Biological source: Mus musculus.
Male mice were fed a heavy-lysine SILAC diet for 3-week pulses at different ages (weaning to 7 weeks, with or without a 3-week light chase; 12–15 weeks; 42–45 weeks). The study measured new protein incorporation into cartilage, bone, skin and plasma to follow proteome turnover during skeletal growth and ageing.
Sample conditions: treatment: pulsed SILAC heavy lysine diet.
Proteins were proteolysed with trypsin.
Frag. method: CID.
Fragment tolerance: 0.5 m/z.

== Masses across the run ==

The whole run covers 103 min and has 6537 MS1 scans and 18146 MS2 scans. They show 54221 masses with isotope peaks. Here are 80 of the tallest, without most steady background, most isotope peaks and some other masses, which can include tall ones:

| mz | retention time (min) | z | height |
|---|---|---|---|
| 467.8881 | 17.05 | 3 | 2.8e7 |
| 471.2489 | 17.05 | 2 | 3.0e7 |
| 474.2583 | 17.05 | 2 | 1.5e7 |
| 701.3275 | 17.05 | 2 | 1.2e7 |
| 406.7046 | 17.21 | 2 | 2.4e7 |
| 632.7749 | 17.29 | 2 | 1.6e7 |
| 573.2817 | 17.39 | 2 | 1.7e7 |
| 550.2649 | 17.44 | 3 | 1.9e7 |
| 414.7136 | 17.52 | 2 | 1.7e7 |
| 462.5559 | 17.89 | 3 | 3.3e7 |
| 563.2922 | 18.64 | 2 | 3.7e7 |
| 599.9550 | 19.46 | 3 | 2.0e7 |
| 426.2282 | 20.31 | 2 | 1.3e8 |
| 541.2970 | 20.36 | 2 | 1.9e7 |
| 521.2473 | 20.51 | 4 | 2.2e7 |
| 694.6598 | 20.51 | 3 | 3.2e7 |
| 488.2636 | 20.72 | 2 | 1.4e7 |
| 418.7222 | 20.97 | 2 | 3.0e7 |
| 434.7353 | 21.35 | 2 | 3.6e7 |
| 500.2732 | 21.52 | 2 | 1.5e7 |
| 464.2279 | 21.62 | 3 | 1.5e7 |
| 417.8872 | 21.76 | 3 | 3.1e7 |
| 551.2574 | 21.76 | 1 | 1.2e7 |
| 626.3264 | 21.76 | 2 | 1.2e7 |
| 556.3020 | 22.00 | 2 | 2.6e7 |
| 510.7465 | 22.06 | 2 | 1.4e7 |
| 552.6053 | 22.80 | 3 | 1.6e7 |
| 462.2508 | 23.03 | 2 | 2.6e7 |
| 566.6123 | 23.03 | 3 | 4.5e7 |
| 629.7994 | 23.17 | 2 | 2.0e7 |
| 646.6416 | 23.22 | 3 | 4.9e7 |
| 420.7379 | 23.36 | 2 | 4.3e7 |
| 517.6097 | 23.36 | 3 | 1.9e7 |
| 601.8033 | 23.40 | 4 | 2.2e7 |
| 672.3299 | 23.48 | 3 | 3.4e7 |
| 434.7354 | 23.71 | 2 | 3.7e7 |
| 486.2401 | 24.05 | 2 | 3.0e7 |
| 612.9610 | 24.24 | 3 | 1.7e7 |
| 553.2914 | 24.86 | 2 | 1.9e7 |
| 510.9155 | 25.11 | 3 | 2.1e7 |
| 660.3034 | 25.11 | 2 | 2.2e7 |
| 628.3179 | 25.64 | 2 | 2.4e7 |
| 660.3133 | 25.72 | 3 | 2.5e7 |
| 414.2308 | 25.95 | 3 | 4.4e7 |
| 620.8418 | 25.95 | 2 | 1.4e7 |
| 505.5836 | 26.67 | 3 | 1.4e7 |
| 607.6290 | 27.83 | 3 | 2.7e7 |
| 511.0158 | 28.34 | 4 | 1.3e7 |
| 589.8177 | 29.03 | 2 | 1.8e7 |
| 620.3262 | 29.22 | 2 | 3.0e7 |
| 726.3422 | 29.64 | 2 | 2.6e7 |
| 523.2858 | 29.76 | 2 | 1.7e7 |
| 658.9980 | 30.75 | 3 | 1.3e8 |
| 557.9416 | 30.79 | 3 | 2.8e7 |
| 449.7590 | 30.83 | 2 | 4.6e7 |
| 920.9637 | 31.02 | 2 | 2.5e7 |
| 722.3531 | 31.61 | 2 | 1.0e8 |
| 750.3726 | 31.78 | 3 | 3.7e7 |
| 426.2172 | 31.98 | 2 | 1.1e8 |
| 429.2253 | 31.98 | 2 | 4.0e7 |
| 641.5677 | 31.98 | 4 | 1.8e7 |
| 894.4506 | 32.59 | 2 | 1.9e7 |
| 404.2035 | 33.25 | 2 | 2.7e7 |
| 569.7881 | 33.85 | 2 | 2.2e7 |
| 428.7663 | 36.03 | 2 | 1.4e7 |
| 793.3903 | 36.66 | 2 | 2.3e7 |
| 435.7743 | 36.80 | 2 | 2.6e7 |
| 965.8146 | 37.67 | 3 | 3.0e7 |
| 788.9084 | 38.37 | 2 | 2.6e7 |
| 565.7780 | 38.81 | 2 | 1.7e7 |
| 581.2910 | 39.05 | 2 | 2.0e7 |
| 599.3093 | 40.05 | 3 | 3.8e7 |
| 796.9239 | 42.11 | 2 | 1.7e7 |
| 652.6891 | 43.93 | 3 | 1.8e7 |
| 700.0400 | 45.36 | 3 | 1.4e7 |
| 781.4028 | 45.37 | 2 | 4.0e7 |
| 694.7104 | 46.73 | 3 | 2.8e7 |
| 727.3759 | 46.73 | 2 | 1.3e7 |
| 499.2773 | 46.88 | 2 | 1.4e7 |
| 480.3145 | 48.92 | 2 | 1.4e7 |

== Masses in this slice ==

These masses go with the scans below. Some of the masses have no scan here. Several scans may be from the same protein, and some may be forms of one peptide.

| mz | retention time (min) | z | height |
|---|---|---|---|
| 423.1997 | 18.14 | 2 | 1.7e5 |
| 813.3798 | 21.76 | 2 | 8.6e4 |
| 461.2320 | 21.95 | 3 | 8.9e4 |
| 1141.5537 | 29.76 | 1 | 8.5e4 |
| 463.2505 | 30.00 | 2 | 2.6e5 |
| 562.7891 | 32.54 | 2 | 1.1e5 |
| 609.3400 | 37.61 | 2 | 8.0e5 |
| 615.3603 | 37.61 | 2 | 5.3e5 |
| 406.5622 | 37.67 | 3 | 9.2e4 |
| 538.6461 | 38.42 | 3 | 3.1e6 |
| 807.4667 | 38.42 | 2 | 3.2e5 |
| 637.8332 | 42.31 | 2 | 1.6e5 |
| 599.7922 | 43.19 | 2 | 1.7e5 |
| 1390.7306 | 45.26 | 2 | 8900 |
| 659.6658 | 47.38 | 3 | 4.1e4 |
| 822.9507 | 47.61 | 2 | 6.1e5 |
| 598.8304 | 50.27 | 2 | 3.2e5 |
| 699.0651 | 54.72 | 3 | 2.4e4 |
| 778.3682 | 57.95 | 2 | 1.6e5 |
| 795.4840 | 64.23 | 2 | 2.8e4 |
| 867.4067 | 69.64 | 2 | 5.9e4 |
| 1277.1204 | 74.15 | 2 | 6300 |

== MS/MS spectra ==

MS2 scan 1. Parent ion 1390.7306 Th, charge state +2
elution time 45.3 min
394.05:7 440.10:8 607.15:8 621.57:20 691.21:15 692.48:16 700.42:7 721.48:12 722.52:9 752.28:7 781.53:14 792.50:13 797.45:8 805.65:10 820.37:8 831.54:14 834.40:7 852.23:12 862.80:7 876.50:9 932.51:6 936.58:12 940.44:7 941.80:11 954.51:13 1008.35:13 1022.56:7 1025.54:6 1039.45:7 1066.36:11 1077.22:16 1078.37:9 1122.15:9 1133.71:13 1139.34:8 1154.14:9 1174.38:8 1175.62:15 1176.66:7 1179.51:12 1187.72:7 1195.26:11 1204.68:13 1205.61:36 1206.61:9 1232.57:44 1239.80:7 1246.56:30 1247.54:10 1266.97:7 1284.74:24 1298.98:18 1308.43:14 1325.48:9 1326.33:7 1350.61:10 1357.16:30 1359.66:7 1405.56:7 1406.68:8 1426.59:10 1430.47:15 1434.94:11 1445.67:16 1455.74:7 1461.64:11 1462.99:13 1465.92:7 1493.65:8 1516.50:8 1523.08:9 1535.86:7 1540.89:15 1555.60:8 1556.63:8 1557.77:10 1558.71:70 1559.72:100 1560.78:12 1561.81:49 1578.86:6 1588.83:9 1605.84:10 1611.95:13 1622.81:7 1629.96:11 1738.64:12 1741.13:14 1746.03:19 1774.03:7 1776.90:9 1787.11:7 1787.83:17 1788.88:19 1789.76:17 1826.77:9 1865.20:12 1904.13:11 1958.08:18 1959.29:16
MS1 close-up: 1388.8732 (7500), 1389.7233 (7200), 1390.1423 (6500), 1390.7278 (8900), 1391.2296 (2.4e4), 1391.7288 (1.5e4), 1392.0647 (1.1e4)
First choice: LASVPAGGAVAVSAAPGSAAPAAGSAPAAAEEK[Label:13C(6)] (good, 90%)
Peak annotations:
721.48 y7
792.50 y8
1175.62 y13
1246.56 y14
1461.64 y17
1558.71 y18
1787.83 y21
1958.08 y23
1205.61 y29(2+)
1605.84 b20
1774.03 b22
876.50 b11-18
1204.68 b15-18
1359.66 b17-17
1445.67 b18-18
1176.66 y13+i
1247.54 y14+i
1788.88 y21+i

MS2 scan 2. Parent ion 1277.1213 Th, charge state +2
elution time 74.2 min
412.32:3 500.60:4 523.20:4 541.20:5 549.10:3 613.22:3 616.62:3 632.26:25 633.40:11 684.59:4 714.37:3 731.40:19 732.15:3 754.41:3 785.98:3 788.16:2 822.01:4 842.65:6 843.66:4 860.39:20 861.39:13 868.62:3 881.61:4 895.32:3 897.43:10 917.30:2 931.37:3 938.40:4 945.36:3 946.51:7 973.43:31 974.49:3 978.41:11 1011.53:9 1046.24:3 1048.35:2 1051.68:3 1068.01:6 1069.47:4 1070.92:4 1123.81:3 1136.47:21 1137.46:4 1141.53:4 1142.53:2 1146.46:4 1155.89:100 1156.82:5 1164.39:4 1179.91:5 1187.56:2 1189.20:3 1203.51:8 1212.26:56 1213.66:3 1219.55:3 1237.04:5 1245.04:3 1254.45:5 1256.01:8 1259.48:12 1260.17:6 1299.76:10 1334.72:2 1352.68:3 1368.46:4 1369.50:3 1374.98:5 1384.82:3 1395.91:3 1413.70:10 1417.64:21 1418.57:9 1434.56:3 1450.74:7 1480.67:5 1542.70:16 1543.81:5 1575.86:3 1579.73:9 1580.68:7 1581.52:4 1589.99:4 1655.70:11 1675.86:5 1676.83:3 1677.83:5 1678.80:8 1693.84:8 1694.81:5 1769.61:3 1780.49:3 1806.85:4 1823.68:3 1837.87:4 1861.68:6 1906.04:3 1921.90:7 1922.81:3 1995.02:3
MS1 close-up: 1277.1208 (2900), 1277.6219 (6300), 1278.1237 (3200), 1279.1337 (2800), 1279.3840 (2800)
First choice: [Carbamyl]-SIPTVNENLENYYLEVNELEK (good, 85%); or something else (speculative, 15%)
Peak annotations:
632.26 y5
731.40 y6
860.39 y7
973.43 y8
1136.47 y9
1299.76 y10
1413.70 y11
1542.70 y12
1655.70 y13
1155.89 y19(2+)
1212.26 y20(2+)
541.20 b5
1011.53 b9
1417.64 b12
1580.68 b13
1693.84 b14
1921.90 b16
714.37 y6-17
1995.02 y16-18
523.20 b5-18
1675.86 b14-18
633.40 y5+i
861.39 y7+i
974.49 y8+i
1137.46 y9+i
1418.57 b12+i
1543.81 y12+i
1581.52 b13+i
1694.81 b14+i
1922.81 b16+i

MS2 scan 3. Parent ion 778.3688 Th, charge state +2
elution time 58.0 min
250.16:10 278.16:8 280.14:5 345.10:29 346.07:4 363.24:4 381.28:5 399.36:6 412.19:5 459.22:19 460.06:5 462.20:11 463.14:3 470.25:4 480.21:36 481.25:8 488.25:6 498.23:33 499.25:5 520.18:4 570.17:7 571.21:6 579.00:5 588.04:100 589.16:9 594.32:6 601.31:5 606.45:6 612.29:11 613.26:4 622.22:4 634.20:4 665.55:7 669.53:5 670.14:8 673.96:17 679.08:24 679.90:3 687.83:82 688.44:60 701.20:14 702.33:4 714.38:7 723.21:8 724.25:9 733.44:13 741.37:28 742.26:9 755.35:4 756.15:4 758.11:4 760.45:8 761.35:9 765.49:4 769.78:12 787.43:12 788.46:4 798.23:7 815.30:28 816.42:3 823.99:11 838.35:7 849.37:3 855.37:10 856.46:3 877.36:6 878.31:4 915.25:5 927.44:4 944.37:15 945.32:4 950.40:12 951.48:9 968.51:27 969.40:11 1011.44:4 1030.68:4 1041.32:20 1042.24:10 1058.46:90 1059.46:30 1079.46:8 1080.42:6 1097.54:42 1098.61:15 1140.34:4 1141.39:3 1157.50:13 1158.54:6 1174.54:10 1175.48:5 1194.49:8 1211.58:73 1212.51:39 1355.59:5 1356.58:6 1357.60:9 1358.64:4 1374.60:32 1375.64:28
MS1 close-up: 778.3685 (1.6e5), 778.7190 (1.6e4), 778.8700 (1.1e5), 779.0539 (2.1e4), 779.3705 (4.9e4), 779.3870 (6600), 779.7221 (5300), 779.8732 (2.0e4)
First choice: SIPTVNENLENYY (firm, 99%)
Peak annotations:
345.10 y2
459.22 y3
588.04 y4
701.20 y5
815.30 y6
944.37 y7
1058.46 y8
1157.50 y9
1355.59 y11
498.23 b5
612.29 b6
741.37 b7
855.37 b8
968.51 b9
1097.54 b10
1211.58 b11
1374.60 b12
570.17 y4-18
798.23 y6-17
927.44 y7-17
1041.32 y8-17
280.14 b3-18
381.28 b4-18
480.21 b5-18
594.32 b6-18
724.25 b7-17
838.35 b8-17
950.40 b9-18
1079.46 b10-18
1194.49 b11-17
1356.58 b12-18
1357.60 b12-17
470.25 a5
460.06 y3+i
499.25 b5+i
589.16 y4+i
613.26 b6+i
702.33 y5+i
742.26 b7+i
816.42 y6+i
856.46 b8+i
945.32 y7+i
969.40 b9+i
1042.24 y8-17+i
1059.46 y8+i
1098.61 b10+i
1158.54 y9+i
1212.51 b11+i
1358.64 b12-17+i
1375.64 b12+i

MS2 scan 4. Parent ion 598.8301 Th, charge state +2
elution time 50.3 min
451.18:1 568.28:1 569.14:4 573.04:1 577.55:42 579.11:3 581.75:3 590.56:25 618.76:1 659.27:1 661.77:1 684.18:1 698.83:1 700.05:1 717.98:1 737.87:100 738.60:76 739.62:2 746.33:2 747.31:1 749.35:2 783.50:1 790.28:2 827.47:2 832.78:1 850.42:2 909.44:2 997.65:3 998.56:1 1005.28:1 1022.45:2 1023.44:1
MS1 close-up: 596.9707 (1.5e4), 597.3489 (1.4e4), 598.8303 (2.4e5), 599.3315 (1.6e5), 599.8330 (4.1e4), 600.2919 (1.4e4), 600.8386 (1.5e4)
First choice: [Carbamyl]-RFTGLQYLR (speculative, 35%); or something else (fair, 65%)
Peak annotations:
579.11 y4
997.65 y8
590.56 prec-17(2+)
998.56 y8+i

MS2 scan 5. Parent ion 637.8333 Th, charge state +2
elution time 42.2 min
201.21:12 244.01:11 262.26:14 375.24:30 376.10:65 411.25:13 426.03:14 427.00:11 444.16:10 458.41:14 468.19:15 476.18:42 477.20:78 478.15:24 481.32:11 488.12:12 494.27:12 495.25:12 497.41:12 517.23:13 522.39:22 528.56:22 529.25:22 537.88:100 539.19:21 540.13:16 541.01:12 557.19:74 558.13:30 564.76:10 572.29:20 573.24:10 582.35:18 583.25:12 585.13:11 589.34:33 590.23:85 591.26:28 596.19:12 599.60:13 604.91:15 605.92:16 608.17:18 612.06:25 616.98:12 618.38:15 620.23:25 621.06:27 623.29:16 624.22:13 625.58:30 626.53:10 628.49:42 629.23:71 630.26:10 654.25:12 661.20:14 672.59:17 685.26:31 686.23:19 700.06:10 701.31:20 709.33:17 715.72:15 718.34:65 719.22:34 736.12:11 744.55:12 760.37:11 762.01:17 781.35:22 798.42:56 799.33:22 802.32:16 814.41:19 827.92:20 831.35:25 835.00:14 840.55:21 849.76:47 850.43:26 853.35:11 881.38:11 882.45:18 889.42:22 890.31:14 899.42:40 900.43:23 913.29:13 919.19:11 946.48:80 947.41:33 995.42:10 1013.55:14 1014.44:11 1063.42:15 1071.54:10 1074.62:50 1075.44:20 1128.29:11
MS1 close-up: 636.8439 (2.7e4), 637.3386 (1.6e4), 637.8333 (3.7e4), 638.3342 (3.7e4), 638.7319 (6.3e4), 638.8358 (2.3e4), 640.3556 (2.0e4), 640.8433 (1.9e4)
First choice: SLQDLQLTNN[Deamidated]K (good, 85%); or SLQDLQLTN[Deamidated]NK (speculative, 10%)
Peak annotations under the best match:
376.10 y3
477.20 y4
590.23 y5
718.34 y6
831.35 y7
946.48 y8
1074.62 y9
537.88 y9(2+)
201.21 b2
444.16 b4
557.19 b5
685.26 b6
798.42 b7
899.42 b8
1013.55 b9
572.29 y5-18
701.31 y6-17
814.41 y7-17
781.35 b7-17
881.38 b8-18
882.45 b8-17
628.49 prec-18(2+)
478.15 y4+i
558.13 b5+i
591.26 y5+i
719.22 y6+i
799.33 b7+i
900.43 b8+i
947.41 y8+i
1014.44 b9+i
1075.44 y9+i

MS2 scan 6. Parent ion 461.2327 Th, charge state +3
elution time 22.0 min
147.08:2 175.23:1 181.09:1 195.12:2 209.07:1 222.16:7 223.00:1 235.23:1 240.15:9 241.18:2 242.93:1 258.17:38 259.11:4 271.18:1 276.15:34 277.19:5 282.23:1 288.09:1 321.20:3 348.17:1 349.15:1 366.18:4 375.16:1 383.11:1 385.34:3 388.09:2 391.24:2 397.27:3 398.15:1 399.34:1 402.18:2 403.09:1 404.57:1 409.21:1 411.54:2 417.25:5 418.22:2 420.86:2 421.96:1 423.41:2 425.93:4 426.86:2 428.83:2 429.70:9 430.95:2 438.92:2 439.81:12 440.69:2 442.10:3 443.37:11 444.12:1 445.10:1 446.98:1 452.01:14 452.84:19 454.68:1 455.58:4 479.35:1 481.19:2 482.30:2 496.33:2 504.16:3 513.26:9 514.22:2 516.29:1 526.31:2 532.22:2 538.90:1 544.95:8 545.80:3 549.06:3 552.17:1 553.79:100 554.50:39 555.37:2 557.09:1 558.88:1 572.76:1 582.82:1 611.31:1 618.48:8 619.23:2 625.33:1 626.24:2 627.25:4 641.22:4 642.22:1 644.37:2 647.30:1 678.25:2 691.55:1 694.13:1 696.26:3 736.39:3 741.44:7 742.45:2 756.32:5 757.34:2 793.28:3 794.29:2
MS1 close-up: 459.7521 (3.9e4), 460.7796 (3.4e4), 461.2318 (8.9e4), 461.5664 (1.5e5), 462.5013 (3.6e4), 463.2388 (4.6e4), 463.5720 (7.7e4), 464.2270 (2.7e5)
First choice: RNNQIDHIDEK (firm, 99%)
Peak annotations:
276.15 y2
504.16 y4
641.22 y5
321.20 y5(2+)
756.32 y6
385.34 b3
513.26 b4
626.24 b5
741.44 b6
439.81 b7(2+)
553.79 b9(2+)
618.48 b10(2+)
258.17 y2-18
544.95 b9-18(2+)
514.22 b4+i
642.22 y5+i
742.45 b6+i
757.34 y6+i

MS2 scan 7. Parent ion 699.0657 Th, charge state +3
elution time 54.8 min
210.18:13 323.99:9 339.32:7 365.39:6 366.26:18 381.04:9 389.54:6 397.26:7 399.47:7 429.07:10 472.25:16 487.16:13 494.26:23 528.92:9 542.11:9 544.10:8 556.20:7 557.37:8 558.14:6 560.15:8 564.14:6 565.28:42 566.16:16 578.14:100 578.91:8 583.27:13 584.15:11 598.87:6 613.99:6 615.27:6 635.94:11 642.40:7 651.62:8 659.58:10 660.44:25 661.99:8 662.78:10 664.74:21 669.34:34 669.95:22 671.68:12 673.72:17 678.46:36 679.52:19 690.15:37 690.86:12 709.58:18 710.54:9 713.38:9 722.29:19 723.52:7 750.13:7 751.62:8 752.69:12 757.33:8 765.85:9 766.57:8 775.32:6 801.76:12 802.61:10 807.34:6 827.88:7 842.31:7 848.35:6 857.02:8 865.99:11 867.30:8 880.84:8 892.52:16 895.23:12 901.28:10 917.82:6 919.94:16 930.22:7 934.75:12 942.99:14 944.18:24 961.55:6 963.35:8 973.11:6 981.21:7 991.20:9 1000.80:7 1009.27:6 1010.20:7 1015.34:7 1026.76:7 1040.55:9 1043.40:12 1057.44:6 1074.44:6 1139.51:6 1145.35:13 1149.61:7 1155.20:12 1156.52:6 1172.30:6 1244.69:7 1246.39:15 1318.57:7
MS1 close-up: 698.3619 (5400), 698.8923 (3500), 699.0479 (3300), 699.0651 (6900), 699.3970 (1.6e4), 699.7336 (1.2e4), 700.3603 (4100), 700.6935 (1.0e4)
First choice: VISELNGK[Label:13C(6)]NIEDVIAQGVGK[Label:13C(6)] (firm, 99%)
Peak annotations:
210.18 y2
366.26 y4
494.26 y5
565.28 y6
678.46 y7
892.52 y9
713.38 b7
961.55 b9
1318.57 b12
709.58 b13(2+)
765.85 b14(2+)
801.76 b15(2+)
528.92 b10-18(2+)
934.75 b18-18(2+)
566.16 y6+i
679.52 y7+i

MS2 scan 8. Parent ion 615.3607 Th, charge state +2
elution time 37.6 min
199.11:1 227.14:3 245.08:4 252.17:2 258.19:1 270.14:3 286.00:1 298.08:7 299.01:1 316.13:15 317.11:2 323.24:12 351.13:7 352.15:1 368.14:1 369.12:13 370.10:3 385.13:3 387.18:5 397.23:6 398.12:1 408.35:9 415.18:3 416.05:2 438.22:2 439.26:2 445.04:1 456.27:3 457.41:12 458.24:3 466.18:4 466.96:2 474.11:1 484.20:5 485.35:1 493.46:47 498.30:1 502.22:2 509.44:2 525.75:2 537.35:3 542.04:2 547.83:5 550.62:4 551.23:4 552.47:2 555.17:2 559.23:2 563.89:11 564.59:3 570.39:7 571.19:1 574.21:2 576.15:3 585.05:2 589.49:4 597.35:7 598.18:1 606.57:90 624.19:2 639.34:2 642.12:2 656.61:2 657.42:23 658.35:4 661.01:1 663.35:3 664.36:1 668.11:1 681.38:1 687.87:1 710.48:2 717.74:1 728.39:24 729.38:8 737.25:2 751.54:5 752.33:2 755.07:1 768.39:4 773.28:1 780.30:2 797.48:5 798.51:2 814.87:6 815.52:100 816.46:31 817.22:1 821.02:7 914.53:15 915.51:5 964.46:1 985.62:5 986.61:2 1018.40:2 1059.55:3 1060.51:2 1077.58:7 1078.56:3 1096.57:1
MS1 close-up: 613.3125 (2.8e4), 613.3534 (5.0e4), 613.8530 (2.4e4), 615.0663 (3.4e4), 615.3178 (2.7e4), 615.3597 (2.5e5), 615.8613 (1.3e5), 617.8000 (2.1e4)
First choice: EDAVSASLK[Label:13C(6)]GLK[Label:13C(6)] (firm, 99%)
Peak annotations:
323.24 y3
457.41 y4
570.39 y5
657.42 y6
728.39 y7
815.52 y8
408.35 y8(2+)
914.53 y9
985.62 y10
493.46 y10(2+)
245.08 b2
316.13 b3
415.18 b4
1077.58 b11
439.26 y4-18
797.48 y8-18
227.14 b2-18
298.08 b3-18
397.23 b4-18
484.20 b5-18
1059.55 b11-18
387.18 a4
606.57 prec-18(2+)
398.12 b4-18+i
458.24 y4+i
485.35 b5-18+i
658.35 y6+i
729.38 y7+i
816.46 y8+i
915.51 y9+i
986.61 y10+i
1078.56 b11+i

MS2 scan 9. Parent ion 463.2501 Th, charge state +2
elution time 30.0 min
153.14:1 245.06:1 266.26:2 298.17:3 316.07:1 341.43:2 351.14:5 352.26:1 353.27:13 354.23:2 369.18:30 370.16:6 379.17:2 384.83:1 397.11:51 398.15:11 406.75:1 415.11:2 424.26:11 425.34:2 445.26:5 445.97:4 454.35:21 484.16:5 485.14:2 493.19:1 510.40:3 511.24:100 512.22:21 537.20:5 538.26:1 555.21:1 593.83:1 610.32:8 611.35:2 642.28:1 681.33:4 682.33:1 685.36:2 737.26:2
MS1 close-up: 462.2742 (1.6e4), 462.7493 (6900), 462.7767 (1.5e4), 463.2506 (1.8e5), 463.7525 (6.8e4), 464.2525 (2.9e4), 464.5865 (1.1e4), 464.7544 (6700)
Relative to scan 8, this peptide measures about 304.22 Da lighter. Shifted by that mass: that scan's y5 to 266.26 (y2 here), y6 to 353.27 (y3 here), y7 to 424.26 (y4 here), y8 to 511.24 (y5 here), y9 to 610.32 (y6 here).
First choice: EDAVSASLK[Label:13C(6)] (firm, 99%)
Peak annotations:
266.26 y2
353.27 y3
424.26 y4
511.24 y5
610.32 y6
681.33 y7
298.17 b3-18
397.11 b4-18
484.16 b5-18
454.35 prec-18(2+)
354.23 y3+i
398.15 b4-18+i
425.34 y4+i
485.14 b5-18+i
512.22 y5+i
611.35 y6+i
682.33 y7+i

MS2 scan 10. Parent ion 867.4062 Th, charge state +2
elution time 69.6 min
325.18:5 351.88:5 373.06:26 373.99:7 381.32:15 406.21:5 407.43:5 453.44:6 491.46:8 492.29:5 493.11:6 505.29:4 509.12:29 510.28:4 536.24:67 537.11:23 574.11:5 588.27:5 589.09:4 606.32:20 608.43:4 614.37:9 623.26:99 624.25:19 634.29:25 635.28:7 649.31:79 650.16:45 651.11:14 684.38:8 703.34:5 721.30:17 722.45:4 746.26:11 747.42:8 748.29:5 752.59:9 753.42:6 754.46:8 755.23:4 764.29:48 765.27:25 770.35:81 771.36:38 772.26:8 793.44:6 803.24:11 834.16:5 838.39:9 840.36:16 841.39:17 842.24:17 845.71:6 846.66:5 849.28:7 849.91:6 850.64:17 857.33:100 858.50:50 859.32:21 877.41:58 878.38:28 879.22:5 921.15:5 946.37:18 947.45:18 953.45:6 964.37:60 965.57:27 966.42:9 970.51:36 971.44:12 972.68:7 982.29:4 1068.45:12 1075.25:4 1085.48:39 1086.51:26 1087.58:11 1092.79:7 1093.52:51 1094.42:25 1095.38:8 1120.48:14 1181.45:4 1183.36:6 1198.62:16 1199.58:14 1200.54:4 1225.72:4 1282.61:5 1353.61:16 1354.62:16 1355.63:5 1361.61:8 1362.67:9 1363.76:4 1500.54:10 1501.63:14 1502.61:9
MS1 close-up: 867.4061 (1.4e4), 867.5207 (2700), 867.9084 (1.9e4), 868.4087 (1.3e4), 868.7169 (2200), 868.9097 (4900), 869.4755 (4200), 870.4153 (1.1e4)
First choice: [Carbamyl]-SLEYLDLSFNQM[Oxidation]SK (good, 90%)
Peak annotations:
509.12 y4
623.26 y5
770.35 y6
857.33 y7
970.51 y8
1085.48 y9
1198.62 y10
1361.61 y11
373.06 b3
536.24 b4
649.31 b5
764.29 b6
877.41 b7
964.37 b8
1353.61 b11
1500.54 b12
606.32 y5-17
840.36 y7-17
953.45 y8-17
1068.45 y9-17
1181.45 y10-17
746.26 b6-18
946.37 b8-18
1093.52 b9-18
373.99 b3+i
510.28 y4+i
537.11 b4+i
624.25 y5+i
765.27 b6+i
771.36 y6+i
878.38 b7+i
965.57 b8+i
971.44 y8+i
1086.51 y9+i
1094.42 b9-18+i
1199.58 y10+i
1354.62 b11+i
1362.67 y11+i

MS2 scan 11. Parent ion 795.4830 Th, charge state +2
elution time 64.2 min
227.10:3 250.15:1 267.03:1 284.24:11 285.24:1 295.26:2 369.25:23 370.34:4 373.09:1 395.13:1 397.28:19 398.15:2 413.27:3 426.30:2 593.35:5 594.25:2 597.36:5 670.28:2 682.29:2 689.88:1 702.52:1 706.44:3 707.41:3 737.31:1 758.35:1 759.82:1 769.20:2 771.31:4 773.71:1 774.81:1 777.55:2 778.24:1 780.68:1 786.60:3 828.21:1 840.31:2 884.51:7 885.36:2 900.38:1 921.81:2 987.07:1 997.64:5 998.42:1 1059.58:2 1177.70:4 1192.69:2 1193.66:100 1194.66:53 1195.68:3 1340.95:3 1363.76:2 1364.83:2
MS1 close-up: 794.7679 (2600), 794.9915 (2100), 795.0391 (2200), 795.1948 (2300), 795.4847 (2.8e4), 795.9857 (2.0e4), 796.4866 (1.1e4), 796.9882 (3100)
First choice: ILGIPVIITEQYPK[Label:13C(6)] (firm, 99%)
Peak annotations:
250.15 y2
413.27 y3
771.31 y6
884.51 y7
997.64 y8
1193.66 y10
597.36 y10(2+)
1363.76 y12
227.10 b2
284.24 b3
397.28 b4
593.35 b6
706.44 b7
1177.70 b11
1340.95 b12
369.25 a4
786.60 prec-18(2+)
398.15 b4+i
594.25 b6+i
885.36 y7+i
1194.66 y10+i
1364.83 y12+i

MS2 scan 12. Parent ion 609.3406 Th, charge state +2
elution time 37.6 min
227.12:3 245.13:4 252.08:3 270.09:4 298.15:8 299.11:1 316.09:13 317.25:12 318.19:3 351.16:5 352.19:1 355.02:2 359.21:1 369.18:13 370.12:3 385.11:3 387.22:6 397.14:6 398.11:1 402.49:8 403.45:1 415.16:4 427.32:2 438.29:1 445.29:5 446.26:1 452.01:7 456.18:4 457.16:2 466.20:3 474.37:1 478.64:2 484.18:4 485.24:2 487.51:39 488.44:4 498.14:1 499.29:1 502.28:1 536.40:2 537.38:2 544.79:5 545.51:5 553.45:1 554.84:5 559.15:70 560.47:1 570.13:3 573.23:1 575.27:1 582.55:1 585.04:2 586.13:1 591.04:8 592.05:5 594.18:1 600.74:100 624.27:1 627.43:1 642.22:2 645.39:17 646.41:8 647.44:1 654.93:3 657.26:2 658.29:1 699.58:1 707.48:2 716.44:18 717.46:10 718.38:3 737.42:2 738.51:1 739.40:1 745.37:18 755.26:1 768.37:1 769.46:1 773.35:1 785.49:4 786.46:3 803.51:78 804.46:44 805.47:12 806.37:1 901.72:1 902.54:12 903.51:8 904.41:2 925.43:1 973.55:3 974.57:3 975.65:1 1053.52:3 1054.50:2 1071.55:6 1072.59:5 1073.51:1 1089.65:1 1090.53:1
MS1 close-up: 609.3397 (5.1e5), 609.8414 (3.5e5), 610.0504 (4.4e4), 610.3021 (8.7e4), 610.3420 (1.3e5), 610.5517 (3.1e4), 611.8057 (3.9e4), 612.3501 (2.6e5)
Relative to scan 8, the neutral mass is about 12.04 Da lighter. Shared peaks include scan 8's b2, b3 and b4. Moved by the same mass, divided by the ion's charge: that scan's y4 to 445.29, y6 to 645.39, y7 to 716.44, y8 to 803.51, y8(2+) to 402.49.
First choice: EDAVSASLKGLK (firm, 99%)
Peak annotations:
445.29 y4
645.39 y6
716.44 y7
803.51 y8
402.49 y8(2+)
902.54 y9
973.55 y10
487.51 y10(2+)
544.79 y11(2+)
245.13 b2
316.09 b3
415.16 b4
427.32 y4-18
785.49 y8-18
227.12 b2-18
298.15 b3-18
397.14 b4-18
484.18 b5-18
1053.52 b11-18
387.22 a4
745.37 a8
600.74 prec-18(2+)
398.11 b4-18+i
446.26 y4+i
485.24 b5-18+i
646.41 y6+i
717.46 y7+i
804.46 y8+i
903.51 y9+i

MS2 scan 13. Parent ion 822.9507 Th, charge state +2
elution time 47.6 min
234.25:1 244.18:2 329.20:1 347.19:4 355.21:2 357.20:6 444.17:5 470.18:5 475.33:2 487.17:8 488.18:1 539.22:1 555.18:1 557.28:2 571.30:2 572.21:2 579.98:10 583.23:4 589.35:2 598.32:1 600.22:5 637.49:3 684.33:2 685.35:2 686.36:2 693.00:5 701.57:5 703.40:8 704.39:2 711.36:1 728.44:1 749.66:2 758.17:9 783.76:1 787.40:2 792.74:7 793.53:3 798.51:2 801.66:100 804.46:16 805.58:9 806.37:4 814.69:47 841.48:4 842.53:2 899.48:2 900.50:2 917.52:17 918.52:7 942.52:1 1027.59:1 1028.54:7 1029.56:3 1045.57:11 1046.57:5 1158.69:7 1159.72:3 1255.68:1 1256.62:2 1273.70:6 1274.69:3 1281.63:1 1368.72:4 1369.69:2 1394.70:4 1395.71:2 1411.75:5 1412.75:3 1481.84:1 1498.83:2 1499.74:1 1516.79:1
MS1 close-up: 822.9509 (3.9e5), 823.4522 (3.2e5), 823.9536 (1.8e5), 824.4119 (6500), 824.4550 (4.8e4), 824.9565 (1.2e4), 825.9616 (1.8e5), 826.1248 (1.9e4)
First choice: [Carbamyl]-SLQDLQLTNNKISK (good, 85%); or something else (speculative, 15%)
Peak annotations:
347.19 y3
475.33 y4
589.35 y5
703.40 y6
804.46 y7
917.52 y8
1045.57 y9
1158.69 y10
579.98 y10(2+)
1273.70 y11
637.49 y11(2+)
701.57 y12(2+)
758.17 y13(2+)
487.17 b4
600.22 b5
841.48 b7
942.52 b8
1411.75 b12
787.40 y7-17
899.48 y8-18
355.21 b3-17
470.18 b4-17
583.23 b5-17
711.36 b6-17
1394.70 b12-17
488.18 b4+i
704.39 y6+i
805.58 y7+i
842.53 b7+i
918.52 y8+i
1046.57 y9+i
1159.72 y10+i
1274.69 y11+i
1395.71 b12-17+i
1412.75 b12+i

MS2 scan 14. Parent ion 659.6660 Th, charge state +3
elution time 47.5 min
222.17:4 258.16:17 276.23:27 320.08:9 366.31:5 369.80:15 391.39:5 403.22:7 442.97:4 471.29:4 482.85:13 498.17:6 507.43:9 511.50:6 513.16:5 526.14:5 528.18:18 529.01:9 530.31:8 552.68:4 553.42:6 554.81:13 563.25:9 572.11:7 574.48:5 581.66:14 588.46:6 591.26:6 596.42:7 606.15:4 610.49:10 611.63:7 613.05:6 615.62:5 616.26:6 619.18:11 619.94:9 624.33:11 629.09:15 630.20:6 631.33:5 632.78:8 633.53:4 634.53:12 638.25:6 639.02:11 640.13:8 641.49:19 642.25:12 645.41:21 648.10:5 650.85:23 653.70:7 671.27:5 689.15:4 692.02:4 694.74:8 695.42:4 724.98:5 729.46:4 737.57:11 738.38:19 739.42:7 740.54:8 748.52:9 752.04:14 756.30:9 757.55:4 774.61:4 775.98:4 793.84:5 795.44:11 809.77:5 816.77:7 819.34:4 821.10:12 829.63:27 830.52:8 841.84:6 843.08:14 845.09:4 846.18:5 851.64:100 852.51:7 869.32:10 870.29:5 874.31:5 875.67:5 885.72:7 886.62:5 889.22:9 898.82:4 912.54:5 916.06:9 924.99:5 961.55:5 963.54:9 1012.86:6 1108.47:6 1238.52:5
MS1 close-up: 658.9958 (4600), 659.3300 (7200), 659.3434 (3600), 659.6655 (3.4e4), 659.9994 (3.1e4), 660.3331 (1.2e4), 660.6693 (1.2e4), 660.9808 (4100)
Relative to scan 6, the neutral mass is about 595.30 Da heavier. The peaks in common include scan 6's y2 and y6. Moved by the same mass, divided by the ion's charge: scan 6's b4 to 1108.47 (b8 here), b7(2+) to 737.57 (b11(2+) here), b9(2+) to 851.64 (b13(2+) here), b10(2+) to 916.06 (b14(2+) here).
First choice: [Carbamyl]-YLYLRNNQIDHIDEK (good, 90%)
Peak annotations:
276.23 y2
756.30 y6
869.32 y7
829.63 y13(2+)
320.08 b2
1108.47 b8
554.81 b8(2+)
737.57 b11(2+)
793.84 b12(2+)
851.64 b13(2+)
916.06 b14(2+)
870.29 y7+i

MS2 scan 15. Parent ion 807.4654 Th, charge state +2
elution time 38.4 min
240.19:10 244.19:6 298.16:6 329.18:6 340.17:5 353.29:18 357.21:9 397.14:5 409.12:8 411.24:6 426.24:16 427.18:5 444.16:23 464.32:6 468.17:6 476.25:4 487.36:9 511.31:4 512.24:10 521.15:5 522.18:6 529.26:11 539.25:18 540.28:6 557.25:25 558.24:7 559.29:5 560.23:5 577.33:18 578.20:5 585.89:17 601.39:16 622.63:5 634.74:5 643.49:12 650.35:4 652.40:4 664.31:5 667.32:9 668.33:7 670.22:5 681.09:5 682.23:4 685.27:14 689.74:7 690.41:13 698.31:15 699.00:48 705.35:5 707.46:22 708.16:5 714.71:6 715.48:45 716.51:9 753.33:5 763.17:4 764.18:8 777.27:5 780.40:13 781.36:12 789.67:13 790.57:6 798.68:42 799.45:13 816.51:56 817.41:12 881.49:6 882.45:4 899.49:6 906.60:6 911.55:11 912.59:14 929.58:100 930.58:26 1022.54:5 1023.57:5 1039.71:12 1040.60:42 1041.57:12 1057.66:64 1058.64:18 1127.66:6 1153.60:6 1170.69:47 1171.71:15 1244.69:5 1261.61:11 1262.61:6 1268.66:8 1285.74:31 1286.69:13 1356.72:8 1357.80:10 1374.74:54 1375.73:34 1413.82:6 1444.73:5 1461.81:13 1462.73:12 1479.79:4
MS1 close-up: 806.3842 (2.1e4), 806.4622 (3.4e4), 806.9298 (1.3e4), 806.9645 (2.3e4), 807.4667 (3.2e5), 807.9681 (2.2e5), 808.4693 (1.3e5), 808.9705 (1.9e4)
Compared with scan 5, this peptide measures about 339.26 Da heavier. Shared peaks include scan 5's b4, b5, b6 and b8. Shifted by that mass: scan 5's y3 to 715.48 (y6 here), y4 to 816.51 (y7 here), y5 to 929.58 (y8 here), y6 to 1057.66 (y9 here), y7 to 1170.69 (y10 here).
First choice: SLQDLQLTNNK[Label:13C(6)]ISK[Label:13C(6)] (firm, 99%)
Peak annotations:
240.19 y2
353.29 y3
487.36 y4
601.39 y5
715.48 y6
816.51 y7
929.58 y8
1057.66 y9
1170.69 y10
585.89 y10(2+)
1285.74 y11
643.49 y11(2+)
1413.82 y12
707.46 y12(2+)
329.18 b3
444.16 b4
557.25 b5
685.27 b6
899.49 b8
1127.66 b10
1261.61 b11
1374.74 b12
1461.81 b13
911.55 y8-18
912.59 y8-17
1039.71 y9-18
1040.60 y9-17
1153.60 y10-17
1268.66 y11-17
426.24 b4-18
539.25 b5-18
667.32 b6-18
780.40 b7-18
881.49 b8-18
1244.69 b11-17
1356.72 b12-18
1357.80 b12-17
1444.73 b13-17
529.26 a5
798.68 prec-18(2+)
558.24 b5+i
716.51 y6+i
817.41 y7+i
930.58 y8+i
1041.57 y9-17+i
1058.64 y9+i
1171.71 y10+i
1262.61 b11+i
1286.69 y11+i
1375.73 b12+i
1462.73 b13+i

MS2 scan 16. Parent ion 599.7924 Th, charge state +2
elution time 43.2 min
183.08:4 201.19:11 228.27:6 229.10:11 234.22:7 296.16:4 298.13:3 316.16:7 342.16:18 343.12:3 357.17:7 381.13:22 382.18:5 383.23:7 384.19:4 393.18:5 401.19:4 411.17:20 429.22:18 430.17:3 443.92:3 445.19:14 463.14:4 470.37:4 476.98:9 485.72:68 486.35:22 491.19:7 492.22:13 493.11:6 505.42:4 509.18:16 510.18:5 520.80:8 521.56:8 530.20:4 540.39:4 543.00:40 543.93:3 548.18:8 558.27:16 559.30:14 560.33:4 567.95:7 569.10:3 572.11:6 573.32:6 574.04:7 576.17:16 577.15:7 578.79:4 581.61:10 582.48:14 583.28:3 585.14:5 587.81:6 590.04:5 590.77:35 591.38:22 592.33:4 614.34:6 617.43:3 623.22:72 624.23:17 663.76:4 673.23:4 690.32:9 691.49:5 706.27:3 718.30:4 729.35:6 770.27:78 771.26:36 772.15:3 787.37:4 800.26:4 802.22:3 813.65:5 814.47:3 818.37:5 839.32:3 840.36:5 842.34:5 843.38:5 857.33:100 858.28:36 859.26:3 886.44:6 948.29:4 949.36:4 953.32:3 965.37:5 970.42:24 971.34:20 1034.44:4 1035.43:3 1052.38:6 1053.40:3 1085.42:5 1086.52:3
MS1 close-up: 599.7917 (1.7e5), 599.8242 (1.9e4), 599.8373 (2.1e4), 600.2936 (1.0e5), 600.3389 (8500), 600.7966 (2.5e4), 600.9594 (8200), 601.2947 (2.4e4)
Against scan 10, this peptide measures about 535.23 Da lighter. The peaks in common include scan 10's y4, y5, y6, y7, y8 and y9. Moved by the same mass: that scan's b6 to 229.10 (b2 here), b7 to 342.16 (b3 here), b8 to 429.22 (b4 here), b11 to 818.37 (b7 here), b12 to 965.37 (b8 here).
First choice: LDLSFNQM[Oxidation]SK (firm, 99%)
Peak annotations:
234.22 y2
381.13 y3
509.18 y4
623.22 y5
770.27 y6
857.33 y7
970.42 y8
485.72 y8(2+)
1085.42 y9
543.00 y9(2+)
229.10 b2
342.16 b3
429.22 b4
576.17 b5
690.32 b6
818.37 b7
965.37 b8
1052.38 b9
491.19 y4-18
492.22 y4-17
839.32 y7-18
411.17 b4-18
558.27 b5-18
673.23 b6-17
800.26 b7-18
1034.44 b9-18
201.19 a2
401.19 a4
590.77 prec-18(2+)
382.18 y3+i
430.17 b4+i
510.18 y4+i
577.15 b5+i
624.23 y5+i
691.49 b6+i
771.26 y6+i
858.28 y7+i
1053.40 b9+i
1086.52 y9+i

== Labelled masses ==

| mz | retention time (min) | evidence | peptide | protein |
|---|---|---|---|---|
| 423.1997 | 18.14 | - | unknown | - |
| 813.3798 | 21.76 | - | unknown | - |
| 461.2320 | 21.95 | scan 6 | RNNQIDHIDEK | Lum |
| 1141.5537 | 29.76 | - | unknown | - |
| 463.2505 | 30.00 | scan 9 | EDAVSASLK[Label:13C(6)] | Lum |
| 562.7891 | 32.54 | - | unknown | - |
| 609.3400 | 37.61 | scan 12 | EDAVSASLKGLK | Lum |
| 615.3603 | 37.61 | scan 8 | EDAVSASLK[Label:13C(6)]GLK[Label:13C(6)] | Lum |
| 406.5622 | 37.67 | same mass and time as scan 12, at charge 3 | EDAVSASLKGLK | Lum |
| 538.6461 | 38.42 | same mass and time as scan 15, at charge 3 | SLQDLQLTNNK[Label:13C(6)]ISK[Label:13C(6)] | Lum |
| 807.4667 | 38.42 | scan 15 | SLQDLQLTNNK[Label:13C(6)]ISK[Label:13C(6)] | Lum |
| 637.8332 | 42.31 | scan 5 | SLQDLQLTNN[Deamidated]K (site uncertain) | Lum |
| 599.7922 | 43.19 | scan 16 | LDLSFNQM[Oxidation]SK | Lum |
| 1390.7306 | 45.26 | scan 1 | LASVPAGGAVAVSAAPGSAAPAAGSAPAAAEEK[Label:13C(6)] | Rplp2 |
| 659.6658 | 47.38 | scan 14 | [Carbamyl]-YLYLRNNQIDHIDEK | Lum |
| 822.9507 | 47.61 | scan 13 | [Carbamyl]-SLQDLQLTNNKISK | Lum |
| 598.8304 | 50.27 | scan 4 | [Carbamyl]-RFTGLQYLR (only a guess) | Lum, if the peptide is right |
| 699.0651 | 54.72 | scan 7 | VISELNGK[Label:13C(6)]NIEDVIAQGVGK[Label:13C(6)] | Rplp2 |
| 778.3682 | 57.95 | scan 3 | SIPTVNENLENYY | Lum |
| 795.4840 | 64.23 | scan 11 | ILGIPVIITEQYPK[Label:13C(6)] | Isoc1 |
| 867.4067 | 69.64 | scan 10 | [Carbamyl]-SLEYLDLSFNQM[Oxidation]SK | Lum |
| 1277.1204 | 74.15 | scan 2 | [Carbamyl]-SIPTVNENLENYYLEVNELEK | Lum |

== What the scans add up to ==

- Scans 1 and 7: 2 peptides of Large ribosomal subunit protein P2 (Rplp2, P99027). These scans cover residues 42-94 of its 115 residues.
- Scans 2, 3, 5, 6, 8, 9, 10, 12, 13, 14, 15 and 16: 10 peptides of Lumican (Lum, P51885). These scans cover residues 70-84, 138-151, 173-198 and 268-288 of its 338 residues. Scan 4 may belong here too.